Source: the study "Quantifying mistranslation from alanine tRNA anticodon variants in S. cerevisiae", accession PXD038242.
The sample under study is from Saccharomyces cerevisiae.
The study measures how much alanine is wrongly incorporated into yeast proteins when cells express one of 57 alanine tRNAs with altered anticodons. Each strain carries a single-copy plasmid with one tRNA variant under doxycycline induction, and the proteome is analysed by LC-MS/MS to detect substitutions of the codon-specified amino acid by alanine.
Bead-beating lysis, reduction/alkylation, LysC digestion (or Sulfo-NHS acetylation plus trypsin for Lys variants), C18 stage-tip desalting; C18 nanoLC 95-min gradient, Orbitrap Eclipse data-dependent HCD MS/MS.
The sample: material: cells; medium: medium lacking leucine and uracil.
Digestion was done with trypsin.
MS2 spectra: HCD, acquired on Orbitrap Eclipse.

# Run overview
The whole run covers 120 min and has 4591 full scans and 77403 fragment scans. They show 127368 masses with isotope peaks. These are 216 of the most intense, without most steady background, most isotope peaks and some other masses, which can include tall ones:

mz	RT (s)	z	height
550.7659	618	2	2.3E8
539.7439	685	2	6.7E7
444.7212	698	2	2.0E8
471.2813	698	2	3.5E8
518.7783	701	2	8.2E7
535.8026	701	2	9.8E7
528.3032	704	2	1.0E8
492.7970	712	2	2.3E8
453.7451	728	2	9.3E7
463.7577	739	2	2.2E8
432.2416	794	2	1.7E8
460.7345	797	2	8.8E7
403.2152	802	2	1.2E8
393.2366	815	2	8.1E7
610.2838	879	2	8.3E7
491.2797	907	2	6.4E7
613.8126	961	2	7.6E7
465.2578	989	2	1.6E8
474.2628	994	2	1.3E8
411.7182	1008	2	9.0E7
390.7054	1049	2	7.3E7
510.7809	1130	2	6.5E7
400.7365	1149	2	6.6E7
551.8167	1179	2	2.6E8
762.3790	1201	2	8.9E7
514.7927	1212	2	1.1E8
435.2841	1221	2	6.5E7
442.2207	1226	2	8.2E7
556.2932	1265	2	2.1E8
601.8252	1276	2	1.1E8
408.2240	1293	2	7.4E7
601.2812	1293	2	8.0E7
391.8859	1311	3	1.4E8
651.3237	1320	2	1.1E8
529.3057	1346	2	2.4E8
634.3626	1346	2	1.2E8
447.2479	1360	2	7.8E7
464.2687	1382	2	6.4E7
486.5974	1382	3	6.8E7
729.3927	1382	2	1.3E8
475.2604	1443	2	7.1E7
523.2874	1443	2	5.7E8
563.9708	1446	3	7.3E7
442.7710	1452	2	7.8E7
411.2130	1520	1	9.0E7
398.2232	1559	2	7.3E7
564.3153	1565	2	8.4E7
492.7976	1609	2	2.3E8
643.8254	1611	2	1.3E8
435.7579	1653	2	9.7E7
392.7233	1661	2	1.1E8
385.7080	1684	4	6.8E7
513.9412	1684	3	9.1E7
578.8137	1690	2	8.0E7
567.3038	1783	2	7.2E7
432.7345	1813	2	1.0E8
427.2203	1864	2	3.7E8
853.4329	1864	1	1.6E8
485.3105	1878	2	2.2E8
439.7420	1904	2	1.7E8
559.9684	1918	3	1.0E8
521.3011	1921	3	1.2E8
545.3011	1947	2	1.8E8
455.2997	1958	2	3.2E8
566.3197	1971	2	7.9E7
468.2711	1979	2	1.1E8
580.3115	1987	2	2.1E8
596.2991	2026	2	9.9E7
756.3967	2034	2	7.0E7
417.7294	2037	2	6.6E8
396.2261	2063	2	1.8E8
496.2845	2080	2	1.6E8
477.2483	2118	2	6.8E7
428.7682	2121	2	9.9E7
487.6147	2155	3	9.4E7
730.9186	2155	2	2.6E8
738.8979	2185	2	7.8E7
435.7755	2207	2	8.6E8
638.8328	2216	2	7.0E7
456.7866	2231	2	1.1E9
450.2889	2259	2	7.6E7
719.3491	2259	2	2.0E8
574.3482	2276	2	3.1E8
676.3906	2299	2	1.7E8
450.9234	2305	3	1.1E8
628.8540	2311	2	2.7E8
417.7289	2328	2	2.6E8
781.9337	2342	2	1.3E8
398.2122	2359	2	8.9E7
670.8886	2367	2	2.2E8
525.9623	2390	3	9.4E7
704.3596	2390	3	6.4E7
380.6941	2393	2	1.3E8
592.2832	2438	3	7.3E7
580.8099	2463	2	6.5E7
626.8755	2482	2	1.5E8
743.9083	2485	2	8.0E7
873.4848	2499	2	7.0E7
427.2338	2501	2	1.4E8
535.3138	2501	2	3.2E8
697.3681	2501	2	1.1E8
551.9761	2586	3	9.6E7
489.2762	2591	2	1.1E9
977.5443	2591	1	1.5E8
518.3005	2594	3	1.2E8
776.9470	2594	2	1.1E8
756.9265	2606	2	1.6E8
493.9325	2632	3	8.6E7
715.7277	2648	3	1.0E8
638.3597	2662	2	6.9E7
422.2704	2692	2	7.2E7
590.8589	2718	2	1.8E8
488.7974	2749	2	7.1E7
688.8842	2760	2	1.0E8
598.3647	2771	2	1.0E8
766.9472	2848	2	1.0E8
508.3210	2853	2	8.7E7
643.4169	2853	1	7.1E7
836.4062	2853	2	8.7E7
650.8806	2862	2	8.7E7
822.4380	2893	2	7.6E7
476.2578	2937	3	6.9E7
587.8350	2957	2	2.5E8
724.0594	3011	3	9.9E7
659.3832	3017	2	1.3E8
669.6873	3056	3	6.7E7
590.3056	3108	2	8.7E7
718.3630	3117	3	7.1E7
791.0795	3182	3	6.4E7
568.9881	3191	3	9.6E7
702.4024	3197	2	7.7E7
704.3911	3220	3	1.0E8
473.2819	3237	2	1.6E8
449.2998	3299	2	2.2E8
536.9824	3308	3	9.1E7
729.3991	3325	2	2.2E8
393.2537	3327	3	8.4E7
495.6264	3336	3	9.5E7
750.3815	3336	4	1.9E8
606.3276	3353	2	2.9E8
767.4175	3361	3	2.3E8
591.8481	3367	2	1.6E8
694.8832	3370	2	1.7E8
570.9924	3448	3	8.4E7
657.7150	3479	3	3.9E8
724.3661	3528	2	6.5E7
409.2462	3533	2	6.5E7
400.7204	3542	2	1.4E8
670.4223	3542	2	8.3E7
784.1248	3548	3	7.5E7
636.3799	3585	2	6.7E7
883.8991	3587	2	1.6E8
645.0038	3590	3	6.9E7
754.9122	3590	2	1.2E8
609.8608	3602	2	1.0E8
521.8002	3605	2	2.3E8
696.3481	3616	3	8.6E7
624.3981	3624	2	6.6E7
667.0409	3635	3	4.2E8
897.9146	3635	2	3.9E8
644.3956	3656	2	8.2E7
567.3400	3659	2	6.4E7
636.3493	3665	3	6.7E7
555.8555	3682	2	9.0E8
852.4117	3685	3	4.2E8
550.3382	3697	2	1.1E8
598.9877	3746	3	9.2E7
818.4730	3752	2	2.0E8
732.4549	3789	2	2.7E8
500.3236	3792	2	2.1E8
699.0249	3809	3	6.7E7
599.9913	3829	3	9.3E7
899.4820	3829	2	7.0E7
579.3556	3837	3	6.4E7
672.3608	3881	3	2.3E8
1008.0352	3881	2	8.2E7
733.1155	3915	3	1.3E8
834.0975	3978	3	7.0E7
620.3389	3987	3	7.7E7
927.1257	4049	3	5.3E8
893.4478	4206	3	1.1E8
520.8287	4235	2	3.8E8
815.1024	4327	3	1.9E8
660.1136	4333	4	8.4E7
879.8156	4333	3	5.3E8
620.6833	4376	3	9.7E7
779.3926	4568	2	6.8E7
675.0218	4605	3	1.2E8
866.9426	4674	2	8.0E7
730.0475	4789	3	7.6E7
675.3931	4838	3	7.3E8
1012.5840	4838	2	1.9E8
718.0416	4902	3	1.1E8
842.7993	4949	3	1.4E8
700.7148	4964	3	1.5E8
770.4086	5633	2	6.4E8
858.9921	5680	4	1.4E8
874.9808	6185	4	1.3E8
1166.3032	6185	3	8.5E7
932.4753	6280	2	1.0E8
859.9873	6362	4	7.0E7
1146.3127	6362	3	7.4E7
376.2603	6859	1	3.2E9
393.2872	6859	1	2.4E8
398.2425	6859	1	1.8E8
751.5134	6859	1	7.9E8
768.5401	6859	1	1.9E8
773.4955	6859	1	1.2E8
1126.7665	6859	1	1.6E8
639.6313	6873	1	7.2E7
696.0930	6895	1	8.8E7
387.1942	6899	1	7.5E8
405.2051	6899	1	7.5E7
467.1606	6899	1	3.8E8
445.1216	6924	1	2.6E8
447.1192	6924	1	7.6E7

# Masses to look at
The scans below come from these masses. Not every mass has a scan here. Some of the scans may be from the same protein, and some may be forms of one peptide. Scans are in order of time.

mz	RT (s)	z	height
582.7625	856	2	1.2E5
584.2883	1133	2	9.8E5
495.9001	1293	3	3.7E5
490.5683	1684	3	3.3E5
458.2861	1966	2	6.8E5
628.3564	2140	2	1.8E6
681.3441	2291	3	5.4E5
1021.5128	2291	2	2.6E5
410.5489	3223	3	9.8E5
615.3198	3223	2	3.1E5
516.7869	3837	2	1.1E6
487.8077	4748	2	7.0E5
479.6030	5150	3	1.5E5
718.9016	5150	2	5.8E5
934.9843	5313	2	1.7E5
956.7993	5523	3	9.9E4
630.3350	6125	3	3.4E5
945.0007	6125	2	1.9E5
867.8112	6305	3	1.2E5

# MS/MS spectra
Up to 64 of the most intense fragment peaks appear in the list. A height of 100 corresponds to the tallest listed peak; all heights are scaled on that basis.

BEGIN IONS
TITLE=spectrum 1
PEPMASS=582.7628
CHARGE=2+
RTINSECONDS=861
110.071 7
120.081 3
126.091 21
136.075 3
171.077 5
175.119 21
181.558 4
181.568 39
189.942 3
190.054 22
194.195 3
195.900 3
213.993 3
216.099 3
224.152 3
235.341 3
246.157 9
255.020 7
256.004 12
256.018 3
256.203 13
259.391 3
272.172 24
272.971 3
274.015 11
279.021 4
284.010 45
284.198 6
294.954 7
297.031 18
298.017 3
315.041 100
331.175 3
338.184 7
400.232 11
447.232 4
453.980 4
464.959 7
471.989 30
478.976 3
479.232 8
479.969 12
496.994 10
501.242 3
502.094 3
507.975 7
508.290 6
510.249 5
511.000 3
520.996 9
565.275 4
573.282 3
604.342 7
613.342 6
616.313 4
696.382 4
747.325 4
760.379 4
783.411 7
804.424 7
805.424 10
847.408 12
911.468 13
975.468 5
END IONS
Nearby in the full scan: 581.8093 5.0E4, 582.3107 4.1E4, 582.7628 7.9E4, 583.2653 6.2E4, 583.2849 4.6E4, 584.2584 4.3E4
Best candidate: (+42.01)-M(+15.99)QSM(+15.99)NVQPR (prob. 0.99)
Protein: Poly(A) ribonuclease POP2 (POP2, P39008)
Fragment matches: y1 = 175.119, b1 = 190.054, y2 = 272.172, y3 = 400.232, y8-H2O++ = 479.232, y5 = 613.342, y6-CH4SO = 696.382, y6 = 760.379, y7-CH4SO = 783.411, y7 = 847.408, y8-CH4SO = 911.468, y8 = 975.468

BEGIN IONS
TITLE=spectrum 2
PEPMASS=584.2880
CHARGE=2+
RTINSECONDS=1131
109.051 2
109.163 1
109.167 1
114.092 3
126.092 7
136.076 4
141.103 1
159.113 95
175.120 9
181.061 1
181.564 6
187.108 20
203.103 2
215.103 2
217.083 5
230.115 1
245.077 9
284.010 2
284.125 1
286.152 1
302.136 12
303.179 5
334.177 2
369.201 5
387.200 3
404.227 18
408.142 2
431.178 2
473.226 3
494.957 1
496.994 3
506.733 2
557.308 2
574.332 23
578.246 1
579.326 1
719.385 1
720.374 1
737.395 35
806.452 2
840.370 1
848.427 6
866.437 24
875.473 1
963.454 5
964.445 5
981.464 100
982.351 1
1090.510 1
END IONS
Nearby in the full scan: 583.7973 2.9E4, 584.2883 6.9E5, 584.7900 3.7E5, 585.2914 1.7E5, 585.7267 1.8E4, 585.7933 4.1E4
Best candidate: SVDEYK(+42.01)TQR (prob. 0.99)
Protein: Protein MSN5 (MSN5, P52918)
Fragment matches: imm. K(ac)-NH3 = 126.092, imm. Y = 136.076, a2 = 159.113, y1 = 175.120, b2 = 187.108, internal-VD = 215.103, internal-DE-CO = 217.083, internal-TQ = 230.115, internal-DE = 245.077, b3-H2O = 284.125, y2-NH3 = 286.152, b3 = 302.136, y2 = 303.179, internal-YK(+42.01) = 334.177, y5++ = 369.201, y3-NH3 = 387.200, y3 = 404.227, internal-DEY = 408.142, b4 = 431.178, y4-NH3 = 557.308, y4 = 574.332, internal-DEYK(+42.01) = 578.246, y5-H2O = 719.385, y5-NH3 = 720.374, y5 = 737.395, y6-H2O = 848.427, y6 = 866.437, y7-H2O = 963.454, y7-NH3 = 964.445, y7 = 981.464

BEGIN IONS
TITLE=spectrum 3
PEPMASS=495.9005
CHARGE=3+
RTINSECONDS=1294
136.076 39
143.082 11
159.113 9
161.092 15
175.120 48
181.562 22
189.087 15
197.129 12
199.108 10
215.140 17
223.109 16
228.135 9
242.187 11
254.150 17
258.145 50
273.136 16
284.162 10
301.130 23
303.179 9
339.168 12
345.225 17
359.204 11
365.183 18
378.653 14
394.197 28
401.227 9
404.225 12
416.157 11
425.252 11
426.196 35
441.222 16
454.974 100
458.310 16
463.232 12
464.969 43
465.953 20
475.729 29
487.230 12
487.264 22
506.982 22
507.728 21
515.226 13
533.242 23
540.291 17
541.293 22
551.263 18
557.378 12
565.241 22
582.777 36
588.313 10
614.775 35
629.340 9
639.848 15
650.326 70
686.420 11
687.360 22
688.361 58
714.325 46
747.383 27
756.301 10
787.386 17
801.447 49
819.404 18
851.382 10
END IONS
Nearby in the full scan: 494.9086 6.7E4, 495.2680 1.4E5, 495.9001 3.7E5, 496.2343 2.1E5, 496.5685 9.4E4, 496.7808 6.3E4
Best candidate: SK(+42.01)VDYHYQTM(+15.99)R (prob. 0.99)
Protein: Poly(A) ribonuclease POP2 (POP2, P39008)
Fragment matches: imm. Y = 136.076, y1 = 175.120, b2 = 258.145, y3-CH4SO = 359.204, y6-CH4SO++ = 394.197, internal-DYH = 416.157, y6++ = 426.196, y7-CH4SO++ = 475.729, y4-CH4SO = 487.264, y7++ = 507.728, internal-VDYH = 515.226, y8-CH4SO++ = 533.242, y4 = 551.263, y8++ = 565.241, b9++ = 582.777, y9++ = 614.775, y5-CH4SO = 650.326, y5 = 714.325, y6-CH4SO = 787.386, y6 = 851.382

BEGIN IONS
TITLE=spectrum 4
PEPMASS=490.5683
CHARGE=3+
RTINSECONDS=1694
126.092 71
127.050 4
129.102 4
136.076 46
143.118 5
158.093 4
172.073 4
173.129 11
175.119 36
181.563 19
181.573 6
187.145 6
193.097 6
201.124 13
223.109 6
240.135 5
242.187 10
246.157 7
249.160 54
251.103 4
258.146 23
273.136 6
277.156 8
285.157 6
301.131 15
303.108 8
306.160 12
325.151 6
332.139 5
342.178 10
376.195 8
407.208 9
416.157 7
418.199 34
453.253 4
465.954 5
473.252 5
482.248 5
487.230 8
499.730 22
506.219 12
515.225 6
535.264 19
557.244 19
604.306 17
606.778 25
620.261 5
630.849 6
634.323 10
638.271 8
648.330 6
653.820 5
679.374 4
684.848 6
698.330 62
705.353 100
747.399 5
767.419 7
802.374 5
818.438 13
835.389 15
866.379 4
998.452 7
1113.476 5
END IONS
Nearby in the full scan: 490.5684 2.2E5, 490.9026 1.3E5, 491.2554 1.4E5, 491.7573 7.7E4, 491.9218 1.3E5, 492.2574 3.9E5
Relative to scan 3, the neutral mass is about 16.00 Da lighter. Recurring here: that scan's b2 and y1. Shifted by that mass, divided by the ion's charge: scan 3's y4 to 535.264, y5 to 698.330, y6 to 835.389, y6++ to 418.199, y7++ to 499.730.
Best candidate: SK(+42.01)VDYHYQTMR (prob. 0.99)
Protein: Poly(A) ribonuclease POP2 (POP2, P39008)
Fragment matches: imm. K(ac)-NH3 = 126.092, imm. Y = 136.076, imm. K(ac) = 143.118, y1-NH3 = 158.093, y1 = 175.119, b2-H2O = 240.135, b2 = 258.146, y2 = 306.160, y3 = 407.208, internal-DYH = 416.157, y6++ = 418.199, y7++ = 499.730, internal-VDYH = 515.225, y4 = 535.264, y8++ = 557.244, y9++ = 606.778, y5 = 698.330, y6 = 835.389, y7 = 998.452, y8 = 1113.476

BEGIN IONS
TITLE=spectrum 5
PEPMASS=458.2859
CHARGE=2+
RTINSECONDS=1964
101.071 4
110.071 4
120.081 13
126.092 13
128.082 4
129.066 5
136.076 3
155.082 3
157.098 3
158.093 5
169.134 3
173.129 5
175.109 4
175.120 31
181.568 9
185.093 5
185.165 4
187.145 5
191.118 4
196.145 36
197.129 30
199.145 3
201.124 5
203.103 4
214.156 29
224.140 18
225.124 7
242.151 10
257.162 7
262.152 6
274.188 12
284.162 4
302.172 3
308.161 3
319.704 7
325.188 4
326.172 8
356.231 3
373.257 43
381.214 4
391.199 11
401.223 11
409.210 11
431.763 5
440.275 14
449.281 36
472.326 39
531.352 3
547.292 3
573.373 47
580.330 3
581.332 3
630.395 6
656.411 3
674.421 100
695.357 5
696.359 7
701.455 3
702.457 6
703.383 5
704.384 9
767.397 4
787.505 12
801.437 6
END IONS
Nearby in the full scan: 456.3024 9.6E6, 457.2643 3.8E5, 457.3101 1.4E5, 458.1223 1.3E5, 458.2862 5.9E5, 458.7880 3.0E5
Best candidate: QLTTVVVR (prob. 0.99)
Protein: Protein MSN5 (MSN5, P52918)
Fragment matches: a1 = 101.071, y1-NH3 = 158.093, internal-TV-CO = 173.129, internal-TT-CO = 175.109, y1 = 175.120, internal-TT-H2O = 185.093, internal-VV = 199.145, internal-TV = 201.124, internal-TT = 203.103, a2 = 214.156, b2-H2O = 224.140, b2-NH3 = 225.124, b2 = 242.151, y2-NH3 = 257.162, y2 = 274.188, internal-TTV-H2O = 284.162, internal-TTV = 302.172, b3-H2O = 325.188, b3-NH3 = 326.172, y3-NH3 = 356.231, y3 = 373.257, prec-H2O++ = 449.281, y4 = 472.326, y5 = 573.373, y6-H2O = 656.411, y6 = 674.421, y7 = 787.505

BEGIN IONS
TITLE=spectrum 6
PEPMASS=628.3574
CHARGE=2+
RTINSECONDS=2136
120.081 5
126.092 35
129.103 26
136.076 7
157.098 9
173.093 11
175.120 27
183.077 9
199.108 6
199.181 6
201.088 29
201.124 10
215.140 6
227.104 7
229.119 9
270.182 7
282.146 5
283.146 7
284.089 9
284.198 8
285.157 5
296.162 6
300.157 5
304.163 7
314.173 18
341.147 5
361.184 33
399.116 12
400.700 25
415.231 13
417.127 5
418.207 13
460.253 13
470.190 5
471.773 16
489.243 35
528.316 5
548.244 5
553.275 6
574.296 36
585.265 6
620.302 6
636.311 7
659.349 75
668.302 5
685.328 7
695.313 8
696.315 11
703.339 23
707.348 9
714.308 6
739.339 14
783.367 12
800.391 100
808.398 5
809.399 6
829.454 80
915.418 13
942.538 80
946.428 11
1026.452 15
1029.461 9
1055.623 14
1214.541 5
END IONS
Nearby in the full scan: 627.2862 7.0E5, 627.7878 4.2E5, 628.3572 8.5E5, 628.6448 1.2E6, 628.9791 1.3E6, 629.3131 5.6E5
Best candidate: EAILK(+42.01)K(+42.01)ANER (prob. 0.90)
Protein: Protein MSN5 (MSN5, P52918)
Fragment matches: imm. K(ac)-NH3 = 126.092, a2 = 173.093, y1 = 175.120, b2-H2O = 183.077, b2 = 201.088, internal-LK(+42.01) = 284.198, b3-H2O = 296.162, y2 = 304.163, b3 = 314.173, y6++ = 415.231, y3 = 418.207, y7++ = 471.773, y4 = 489.243, y8++ = 528.316, y5 = 659.349, y6 = 829.454, y7 = 942.538, y8 = 1055.623

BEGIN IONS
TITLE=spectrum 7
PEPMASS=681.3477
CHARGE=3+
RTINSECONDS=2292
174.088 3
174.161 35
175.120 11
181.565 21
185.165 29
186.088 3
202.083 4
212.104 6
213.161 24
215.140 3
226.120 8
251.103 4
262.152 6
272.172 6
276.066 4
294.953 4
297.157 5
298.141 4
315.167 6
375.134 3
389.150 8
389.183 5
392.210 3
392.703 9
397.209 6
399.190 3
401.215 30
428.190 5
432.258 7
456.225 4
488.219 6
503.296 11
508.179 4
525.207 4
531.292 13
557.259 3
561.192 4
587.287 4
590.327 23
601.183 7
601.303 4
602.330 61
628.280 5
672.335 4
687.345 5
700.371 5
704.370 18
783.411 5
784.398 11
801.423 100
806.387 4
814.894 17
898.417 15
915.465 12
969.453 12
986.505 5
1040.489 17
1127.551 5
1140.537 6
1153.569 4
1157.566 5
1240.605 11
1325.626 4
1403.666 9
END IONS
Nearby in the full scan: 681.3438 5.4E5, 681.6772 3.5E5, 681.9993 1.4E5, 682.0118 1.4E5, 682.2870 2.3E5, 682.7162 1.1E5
Best candidate: IVIDC(+57.02)VGQGNANPNSAK(+42.01)SR (prob. 0.90)
Protein: Protein MSN5 (MSN5, P52918)
Fragment matches: internal-NS-CO = 174.088, y1 = 175.120, a2 = 185.165, internal-GQ = 186.088, internal-NS = 202.083, internal-NP = 212.104, b2 = 213.161, y2 = 262.152, internal-DC(+57.02) = 276.066, internal-DC(+57.02)V = 375.134, internal-IDC(+57.02) = 389.150, y7-H2O++ = 392.210, y7-NH3++ = 392.703, y7++ = 401.215, y3 = 432.258, internal-VIDC(+57.02) = 488.219, y4 = 503.296, y5 = 590.327, b5 = 601.303, y6-NH3 = 687.345, b6 = 700.371, y6 = 704.370, y7-H2O = 783.411, y7-NH3 = 784.398, y7 = 801.423, y8 = 915.465, y9 = 986.505, b11 = 1127.551, y11-NH3 = 1140.537, y11 = 1157.566, y13-NH3 = 1325.626

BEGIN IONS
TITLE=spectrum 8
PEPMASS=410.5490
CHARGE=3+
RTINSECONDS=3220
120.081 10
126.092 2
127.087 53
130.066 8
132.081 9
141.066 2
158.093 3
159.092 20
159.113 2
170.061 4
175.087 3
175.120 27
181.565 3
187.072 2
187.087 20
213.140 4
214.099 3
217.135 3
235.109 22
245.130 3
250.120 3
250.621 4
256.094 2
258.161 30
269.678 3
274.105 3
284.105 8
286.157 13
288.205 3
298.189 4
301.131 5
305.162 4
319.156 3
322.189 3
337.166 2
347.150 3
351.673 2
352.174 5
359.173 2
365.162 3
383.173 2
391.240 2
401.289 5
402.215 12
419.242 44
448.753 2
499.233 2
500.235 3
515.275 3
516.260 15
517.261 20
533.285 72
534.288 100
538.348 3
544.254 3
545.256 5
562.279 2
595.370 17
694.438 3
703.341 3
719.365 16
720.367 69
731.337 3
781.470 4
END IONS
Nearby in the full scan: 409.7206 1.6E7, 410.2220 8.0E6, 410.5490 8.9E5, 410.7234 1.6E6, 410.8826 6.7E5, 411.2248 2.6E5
Best candidate: DFADSVGHIIR (prob. 0.99)
Protein: Protein MSN5 (MSN5, P52918)
Fragment matches: imm. F = 120.081, y1-NH3 = 158.093, y1 = 175.120, a2 = 235.109, y4++ = 269.678, y2 = 288.205, y5++ = 298.189, y7++ = 391.240, y3 = 401.289, y8++ = 448.753, y4 = 538.348, y5 = 595.370, y6 = 694.438, y7 = 781.470

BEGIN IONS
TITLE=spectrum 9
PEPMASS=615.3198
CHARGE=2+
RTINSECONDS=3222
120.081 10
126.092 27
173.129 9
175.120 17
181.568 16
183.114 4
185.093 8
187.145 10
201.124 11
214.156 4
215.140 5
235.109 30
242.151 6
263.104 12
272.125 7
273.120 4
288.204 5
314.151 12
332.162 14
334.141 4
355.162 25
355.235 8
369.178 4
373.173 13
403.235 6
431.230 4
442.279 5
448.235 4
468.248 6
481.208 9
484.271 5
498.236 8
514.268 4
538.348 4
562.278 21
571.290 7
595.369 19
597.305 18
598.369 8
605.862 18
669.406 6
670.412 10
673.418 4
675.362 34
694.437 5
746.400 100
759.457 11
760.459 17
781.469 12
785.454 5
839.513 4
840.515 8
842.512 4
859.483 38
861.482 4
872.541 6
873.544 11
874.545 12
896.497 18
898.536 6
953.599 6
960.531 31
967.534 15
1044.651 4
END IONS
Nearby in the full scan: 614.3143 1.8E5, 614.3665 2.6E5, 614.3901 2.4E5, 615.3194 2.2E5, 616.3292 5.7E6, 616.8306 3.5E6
Same neutral mass as scan 8, in a different charge state and at about the same time. The peaks in common include scan 8's y1, y2, y4, y5, y6 and y7.
Best candidate: DFADSVGHIIR (prob. 0.99)
Protein: Protein MSN5 (MSN5, P52918)
Fragment matches: imm. F = 120.081, y1 = 175.120, a2 = 235.109, b2 = 263.104, y2 = 288.204, b3 = 334.141, internal-ADSV = 373.173, y9++ = 484.271, y4 = 538.348, y5 = 595.369, y6 = 694.437, y7 = 781.469, y8 = 896.497, y9 = 967.534

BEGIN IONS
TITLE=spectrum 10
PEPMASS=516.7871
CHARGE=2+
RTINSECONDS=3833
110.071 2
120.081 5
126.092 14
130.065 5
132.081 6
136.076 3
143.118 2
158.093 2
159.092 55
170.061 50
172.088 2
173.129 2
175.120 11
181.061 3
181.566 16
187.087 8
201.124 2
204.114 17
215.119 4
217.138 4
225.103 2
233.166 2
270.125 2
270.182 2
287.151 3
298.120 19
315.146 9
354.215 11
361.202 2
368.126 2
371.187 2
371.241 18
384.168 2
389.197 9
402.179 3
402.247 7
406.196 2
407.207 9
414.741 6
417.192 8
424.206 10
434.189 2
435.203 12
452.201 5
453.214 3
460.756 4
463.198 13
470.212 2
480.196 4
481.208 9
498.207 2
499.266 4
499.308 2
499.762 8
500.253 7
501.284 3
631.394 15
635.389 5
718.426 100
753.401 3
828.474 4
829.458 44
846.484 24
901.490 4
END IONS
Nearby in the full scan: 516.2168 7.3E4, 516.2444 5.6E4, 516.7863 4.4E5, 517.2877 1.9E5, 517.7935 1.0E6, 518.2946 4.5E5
Best candidate: WQSLFPVR (prob. 0.99)
Protein: Protein MSN5 (MSN5, P52918)
Fragment matches: imm. F = 120.081, y1-NH3 = 158.093, imm. W = 159.092, internal-SL-CO = 173.129, y1 = 175.120, internal-SL = 201.124, a2 = 287.151, b2-NH3 = 298.120, b2 = 315.146, y3-NH3 = 354.215, y3 = 371.241, b3-H2O = 384.168, b3 = 402.179, y7-H2O++ = 414.741, y4-NH3 = 501.284, y5 = 631.394, y6 = 718.426, y7-H2O = 828.474, y7-NH3 = 829.458, y7 = 846.484

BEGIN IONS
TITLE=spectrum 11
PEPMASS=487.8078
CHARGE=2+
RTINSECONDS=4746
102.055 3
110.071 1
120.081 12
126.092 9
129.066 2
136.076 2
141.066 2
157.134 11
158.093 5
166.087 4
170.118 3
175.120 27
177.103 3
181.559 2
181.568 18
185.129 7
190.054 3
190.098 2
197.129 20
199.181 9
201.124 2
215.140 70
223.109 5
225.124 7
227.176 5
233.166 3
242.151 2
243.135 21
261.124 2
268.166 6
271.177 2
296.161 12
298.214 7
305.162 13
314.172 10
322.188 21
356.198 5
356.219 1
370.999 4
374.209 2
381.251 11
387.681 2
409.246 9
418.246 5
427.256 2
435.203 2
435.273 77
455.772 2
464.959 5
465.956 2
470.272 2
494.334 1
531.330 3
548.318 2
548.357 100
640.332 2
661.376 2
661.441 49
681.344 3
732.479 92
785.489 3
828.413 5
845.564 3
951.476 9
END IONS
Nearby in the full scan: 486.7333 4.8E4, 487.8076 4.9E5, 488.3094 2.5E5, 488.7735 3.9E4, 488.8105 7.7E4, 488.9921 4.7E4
Best candidate: ELALIIFR (prob. 0.99)
Protein: Protein MSN5 (MSN5, P52918)
Fragment matches: a1 = 102.055, imm. F = 120.081, internal-LA-CO = 157.134, y1-NH3 = 158.093, y1 = 175.120, internal-LA = 185.129, internal-LI-CO = 199.181, a2 = 215.140, b2-H2O = 225.124, internal-LI = 227.176, b2 = 243.135, b3-H2O = 296.161, internal-LAL = 298.214, y2-NH3 = 305.162, b3 = 314.172, y2 = 322.188, b4-H2O = 409.246, y3-NH3 = 418.246, b4 = 427.256, y3 = 435.273, y4-NH3 = 531.330, y4 = 548.357, y5 = 661.441, y6 = 732.479, y7 = 845.564

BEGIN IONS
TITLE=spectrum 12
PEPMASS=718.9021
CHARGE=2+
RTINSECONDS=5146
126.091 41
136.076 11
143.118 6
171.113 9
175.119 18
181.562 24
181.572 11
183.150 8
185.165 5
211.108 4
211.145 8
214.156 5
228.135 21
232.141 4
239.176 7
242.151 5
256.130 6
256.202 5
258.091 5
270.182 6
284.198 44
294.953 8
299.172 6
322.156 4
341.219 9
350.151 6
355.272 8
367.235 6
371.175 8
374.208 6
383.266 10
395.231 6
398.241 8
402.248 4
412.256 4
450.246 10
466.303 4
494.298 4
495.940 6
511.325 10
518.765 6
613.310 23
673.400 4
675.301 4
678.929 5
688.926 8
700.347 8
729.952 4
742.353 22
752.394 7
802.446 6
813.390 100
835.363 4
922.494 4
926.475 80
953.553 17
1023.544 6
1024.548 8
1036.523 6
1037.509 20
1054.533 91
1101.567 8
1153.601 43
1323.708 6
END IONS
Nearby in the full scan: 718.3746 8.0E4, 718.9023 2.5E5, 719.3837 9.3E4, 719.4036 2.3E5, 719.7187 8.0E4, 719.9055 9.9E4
Best candidate: LGIVQIAEYFQR (prob. 0.99)
Protein: Protein MSN5 (MSN5, P52918)
Fragment matches: imm. Y = 136.076, a2 = 143.118, b2 = 171.113, y1 = 175.119, internal-QI-CO = 214.156, internal-VQ = 228.135, internal-QI = 242.151, a3 = 256.202, internal-GIV = 270.182, b3 = 284.198, internal-IVQ = 341.219, a4 = 355.272, b4 = 383.266, internal-GIVQ = 398.241, internal-VQIA = 412.256, y3 = 450.246, b5-NH3 = 494.298, b5 = 511.325, y8-H2O++ = 518.765, y4 = 613.310, y5 = 742.353, y6 = 813.390, y7 = 926.475, y8-H2O = 1036.523, y8-NH3 = 1037.509, y8 = 1054.533, y9 = 1153.601, y11 = 1323.708

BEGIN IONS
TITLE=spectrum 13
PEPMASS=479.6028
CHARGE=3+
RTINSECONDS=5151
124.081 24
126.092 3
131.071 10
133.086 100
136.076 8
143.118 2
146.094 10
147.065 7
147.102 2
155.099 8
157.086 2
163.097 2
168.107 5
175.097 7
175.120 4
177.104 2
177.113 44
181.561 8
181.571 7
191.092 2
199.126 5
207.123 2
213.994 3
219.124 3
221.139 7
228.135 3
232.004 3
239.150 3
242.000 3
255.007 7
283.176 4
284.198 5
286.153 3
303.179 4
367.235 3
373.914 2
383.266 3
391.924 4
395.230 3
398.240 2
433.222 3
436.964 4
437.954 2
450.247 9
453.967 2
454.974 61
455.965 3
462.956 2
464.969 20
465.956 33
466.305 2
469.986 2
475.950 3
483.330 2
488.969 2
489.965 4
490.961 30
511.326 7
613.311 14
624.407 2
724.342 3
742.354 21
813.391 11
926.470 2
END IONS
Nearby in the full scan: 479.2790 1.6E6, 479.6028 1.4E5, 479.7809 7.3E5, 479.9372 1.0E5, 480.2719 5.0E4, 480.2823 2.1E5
The same neutral mass as scan 12, at another charge and at about the same time. Recurring here: scan 12's b4, b5, y1, y3, y4, y5, y6 and y7.
Best candidate: LGIVQIAEYFQR (prob. 0.99)
Protein: Protein MSN5 (MSN5, P52918)
Fragment matches: imm. Y = 136.076, a2 = 143.118, y1 = 175.120, b3 = 284.198, y2-NH3 = 286.153, y2 = 303.179, b4 = 383.266, y3-NH3 = 433.222, y3 = 450.247, a5 = 483.330, b5 = 511.326, y4 = 613.311, b6 = 624.407, y5-H2O = 724.342, y5 = 742.354, y6 = 813.391, y7 = 926.470

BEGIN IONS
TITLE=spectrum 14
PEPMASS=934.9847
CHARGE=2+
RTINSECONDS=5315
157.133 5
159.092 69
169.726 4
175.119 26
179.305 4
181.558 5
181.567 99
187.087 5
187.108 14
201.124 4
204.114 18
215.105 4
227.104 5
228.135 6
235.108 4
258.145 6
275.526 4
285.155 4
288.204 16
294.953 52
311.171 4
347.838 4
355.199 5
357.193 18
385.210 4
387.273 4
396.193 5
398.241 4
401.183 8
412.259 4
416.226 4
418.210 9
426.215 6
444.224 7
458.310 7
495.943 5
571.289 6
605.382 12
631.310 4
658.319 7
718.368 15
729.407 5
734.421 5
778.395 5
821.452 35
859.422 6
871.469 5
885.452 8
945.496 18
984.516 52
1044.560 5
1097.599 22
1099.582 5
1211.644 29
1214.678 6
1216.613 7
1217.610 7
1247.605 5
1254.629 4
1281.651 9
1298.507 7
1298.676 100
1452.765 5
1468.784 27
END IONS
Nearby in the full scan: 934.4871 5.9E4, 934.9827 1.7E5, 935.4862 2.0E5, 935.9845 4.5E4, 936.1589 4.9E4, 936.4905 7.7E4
Best candidate: DVWK(+42.01)SNLYSEFAVIR (prob. 0.99)
Protein: Poly(A) ribonuclease POP2 (POP2, P39008)
Fragment matches: imm. W = 159.092, y1 = 175.119, a2 = 187.108, b2 = 215.105, internal-NL = 228.135, internal-K(+42.01)S = 258.145, y2 = 288.204, internal-WK(+42.01) = 357.193, y3 = 387.273, b3 = 401.183, internal-WK(+42.01)S-H2O = 426.215, internal-WK(+42.01)S = 444.224, y4 = 458.310, b4 = 571.289, y5 = 605.382, b5 = 658.319, y6 = 734.421, y7 = 821.452, b7 = 885.452, y8 = 984.516, y9 = 1097.599, y10 = 1211.644, y11-NH3 = 1281.651, y11 = 1298.676, y12 = 1468.784

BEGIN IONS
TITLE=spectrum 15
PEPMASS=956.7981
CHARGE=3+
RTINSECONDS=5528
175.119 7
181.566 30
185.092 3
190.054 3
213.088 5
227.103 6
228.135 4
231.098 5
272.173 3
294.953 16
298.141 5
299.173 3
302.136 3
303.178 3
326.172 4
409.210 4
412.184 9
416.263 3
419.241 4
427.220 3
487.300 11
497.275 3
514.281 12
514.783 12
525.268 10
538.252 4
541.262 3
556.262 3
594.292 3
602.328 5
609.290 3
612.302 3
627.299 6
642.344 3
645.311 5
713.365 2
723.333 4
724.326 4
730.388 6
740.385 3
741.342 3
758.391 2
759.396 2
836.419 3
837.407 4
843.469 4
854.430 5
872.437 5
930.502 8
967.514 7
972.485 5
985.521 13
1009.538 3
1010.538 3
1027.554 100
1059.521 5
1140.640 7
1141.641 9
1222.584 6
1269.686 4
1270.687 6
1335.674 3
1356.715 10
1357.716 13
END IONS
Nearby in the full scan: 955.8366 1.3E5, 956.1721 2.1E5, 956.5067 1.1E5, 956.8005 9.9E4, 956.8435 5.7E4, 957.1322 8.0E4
Best candidate: (+42.01)-M(+15.99)DSTGASQIVSALDVIYSPK(+42.01)SNNSQR (prob. 0.85)
Protein: Protein MSN5 (MSN5, P52918)
Fragment matches: y1 = 175.119, b1 = 190.054, y2 = 303.178, y8 = 972.485, y9 = 1059.521, y10 = 1222.584, y11 = 1335.674

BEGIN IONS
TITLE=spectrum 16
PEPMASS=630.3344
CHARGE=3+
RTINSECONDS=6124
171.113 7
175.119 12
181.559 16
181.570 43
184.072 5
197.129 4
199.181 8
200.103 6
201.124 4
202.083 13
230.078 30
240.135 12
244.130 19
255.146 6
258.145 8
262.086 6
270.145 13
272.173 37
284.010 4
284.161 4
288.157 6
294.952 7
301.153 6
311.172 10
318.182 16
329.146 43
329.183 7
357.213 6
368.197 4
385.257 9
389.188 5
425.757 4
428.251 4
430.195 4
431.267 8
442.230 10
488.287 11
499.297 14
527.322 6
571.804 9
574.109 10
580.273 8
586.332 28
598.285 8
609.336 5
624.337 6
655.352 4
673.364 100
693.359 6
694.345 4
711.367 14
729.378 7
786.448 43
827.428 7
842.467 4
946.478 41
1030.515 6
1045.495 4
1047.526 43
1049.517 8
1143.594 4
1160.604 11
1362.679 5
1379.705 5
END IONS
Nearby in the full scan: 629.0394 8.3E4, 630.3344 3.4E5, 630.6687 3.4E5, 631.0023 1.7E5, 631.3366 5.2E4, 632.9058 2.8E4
Best candidate: NDVLSSLLTC(+57.02)LSSNIPR (prob. 0.99)
Protein: Protein MSN5 (MSN5, P52918)
Fragment matches: y1 = 175.119, internal-LS = 201.124, a2 = 202.083, b2 = 230.078, y2-NH3 = 255.146, internal-TC(+57.02) = 262.086, internal-LSS-H2O = 270.145, y2 = 272.173, internal-LSS = 288.157, a3 = 301.153, b3 = 329.146, y3 = 385.257, b4 = 442.230, y4 = 499.297, y10-H2O++ = 571.804, y5 = 586.332, b6-H2O = 598.285, y6-H2O = 655.352, y6 = 673.364, b7-H2O = 711.367, b7 = 729.378, y7 = 786.448, b8 = 842.467, y8 = 946.478, y9 = 1047.526, y10-NH3 = 1143.594, y10 = 1160.604

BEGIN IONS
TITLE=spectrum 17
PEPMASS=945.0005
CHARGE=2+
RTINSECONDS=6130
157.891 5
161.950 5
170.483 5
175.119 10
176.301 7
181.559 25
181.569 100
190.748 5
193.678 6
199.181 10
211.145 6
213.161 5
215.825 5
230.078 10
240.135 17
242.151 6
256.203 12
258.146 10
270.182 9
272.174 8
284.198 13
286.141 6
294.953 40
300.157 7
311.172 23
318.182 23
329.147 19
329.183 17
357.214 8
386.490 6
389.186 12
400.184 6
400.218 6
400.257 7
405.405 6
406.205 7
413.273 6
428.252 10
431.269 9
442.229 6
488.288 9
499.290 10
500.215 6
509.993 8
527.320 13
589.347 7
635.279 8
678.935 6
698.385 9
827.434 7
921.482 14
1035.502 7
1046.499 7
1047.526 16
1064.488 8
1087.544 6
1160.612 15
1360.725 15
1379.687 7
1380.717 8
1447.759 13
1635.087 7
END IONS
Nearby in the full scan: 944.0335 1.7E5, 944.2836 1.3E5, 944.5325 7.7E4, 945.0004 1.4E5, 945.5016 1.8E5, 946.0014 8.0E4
Same neutral mass as scan 16, in a different charge state and at about the same time. Shared peaks include that scan's b2, b3, b4, y1, y2, y9 and y10.
Best candidate: NDVLSSLLTC(+57.02)LSSNIPR (prob. 0.99)
Protein: Protein MSN5 (MSN5, P52918)
Fragment matches: y1 = 175.119, b2 = 230.078, y2 = 272.174, b3 = 329.147, b4 = 442.229, y9 = 1047.526, y10 = 1160.612, y12 = 1360.725, y13 = 1447.759

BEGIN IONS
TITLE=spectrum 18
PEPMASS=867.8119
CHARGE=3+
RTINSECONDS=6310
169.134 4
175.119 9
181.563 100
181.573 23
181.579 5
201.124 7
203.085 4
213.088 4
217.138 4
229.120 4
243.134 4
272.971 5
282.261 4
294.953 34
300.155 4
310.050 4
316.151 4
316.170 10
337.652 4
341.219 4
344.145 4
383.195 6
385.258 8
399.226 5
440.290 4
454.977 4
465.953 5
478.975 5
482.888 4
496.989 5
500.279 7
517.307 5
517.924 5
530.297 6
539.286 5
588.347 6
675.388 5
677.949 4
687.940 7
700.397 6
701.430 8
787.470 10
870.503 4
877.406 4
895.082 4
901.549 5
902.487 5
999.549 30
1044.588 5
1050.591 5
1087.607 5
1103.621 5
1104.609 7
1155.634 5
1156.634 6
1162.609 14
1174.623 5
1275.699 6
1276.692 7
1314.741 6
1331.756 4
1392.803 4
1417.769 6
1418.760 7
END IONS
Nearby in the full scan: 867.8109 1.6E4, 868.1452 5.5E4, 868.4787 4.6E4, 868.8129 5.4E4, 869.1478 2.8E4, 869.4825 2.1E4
Best candidate: MALLMPESLK(+42.01)K(+42.01)IYPDLESVIAR (prob. 0.35)
Protein: Protein MSN5 (MSN5, P52918), if the peptide is right
Fragment matches: y1 = 175.119, b2 = 203.085, b3 = 316.170, y9++ = 500.279, y7 = 787.470, y9 = 999.549, y10 = 1162.609, y11 = 1275.699, y11 isotope = 1276.692

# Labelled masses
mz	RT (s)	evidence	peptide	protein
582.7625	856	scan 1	(+42.01)-M(+15.99)QSM(+15.99)NVQPR	POP2
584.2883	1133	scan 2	SVDEYK(+42.01)TQR	MSN5
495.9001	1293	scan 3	SK(+42.01)VDYHYQTM(+15.99)R	POP2
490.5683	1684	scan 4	SK(+42.01)VDYHYQTMR	POP2
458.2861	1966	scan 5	QLTTVVVR	MSN5
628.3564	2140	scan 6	EAILK(+42.01)K(+42.01)ANER	MSN5
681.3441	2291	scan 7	IVIDC(+57.02)VGQGNANPNSAK(+42.01)SR	MSN5
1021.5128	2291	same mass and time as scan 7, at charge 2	IVIDC(+57.02)VGQGNANPNSAK(+42.01)SR	MSN5
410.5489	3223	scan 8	DFADSVGHIIR	MSN5
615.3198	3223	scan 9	DFADSVGHIIR	MSN5
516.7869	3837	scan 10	WQSLFPVR	MSN5
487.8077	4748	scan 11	ELALIIFR	MSN5
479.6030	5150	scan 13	LGIVQIAEYFQR	MSN5
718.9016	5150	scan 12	LGIVQIAEYFQR	MSN5
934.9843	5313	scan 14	DVWK(+42.01)SNLYSEFAVIR	POP2
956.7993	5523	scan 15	(+42.01)-M(+15.99)DSTGASQIVSALDVIYSPK(+42.01)SNNSQR	MSN5
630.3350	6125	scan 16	NDVLSSLLTC(+57.02)LSSNIPR	MSN5
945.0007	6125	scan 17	NDVLSSLLTC(+57.02)LSSNIPR	MSN5
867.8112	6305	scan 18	MALLMPESLK(+42.01)K(+42.01)IYPDLESVIAR (only a guess)	MSN5, if the peptide is right

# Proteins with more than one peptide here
- Scans 1, 3, 4 and 14: 3 peptides of Poly(A) ribonuclease POP2 (POP2, P39008). These scans cover residues 1-9, 162-176 and 204-214 of its 433 residues.
- Scans 2, 5, 6, 7, 8, 9, 10, 11, 12, 13, 15, 16 and 17: 10 peptides of Protein MSN5 (MSN5, P52918). These scans cover residues 1-26, 158-165, 262-278, 707-718, 747-754, 852-862, 989-1015, 1143-1151 and 1186-1195 of its 1224 residues. Scan 18 may belong here too.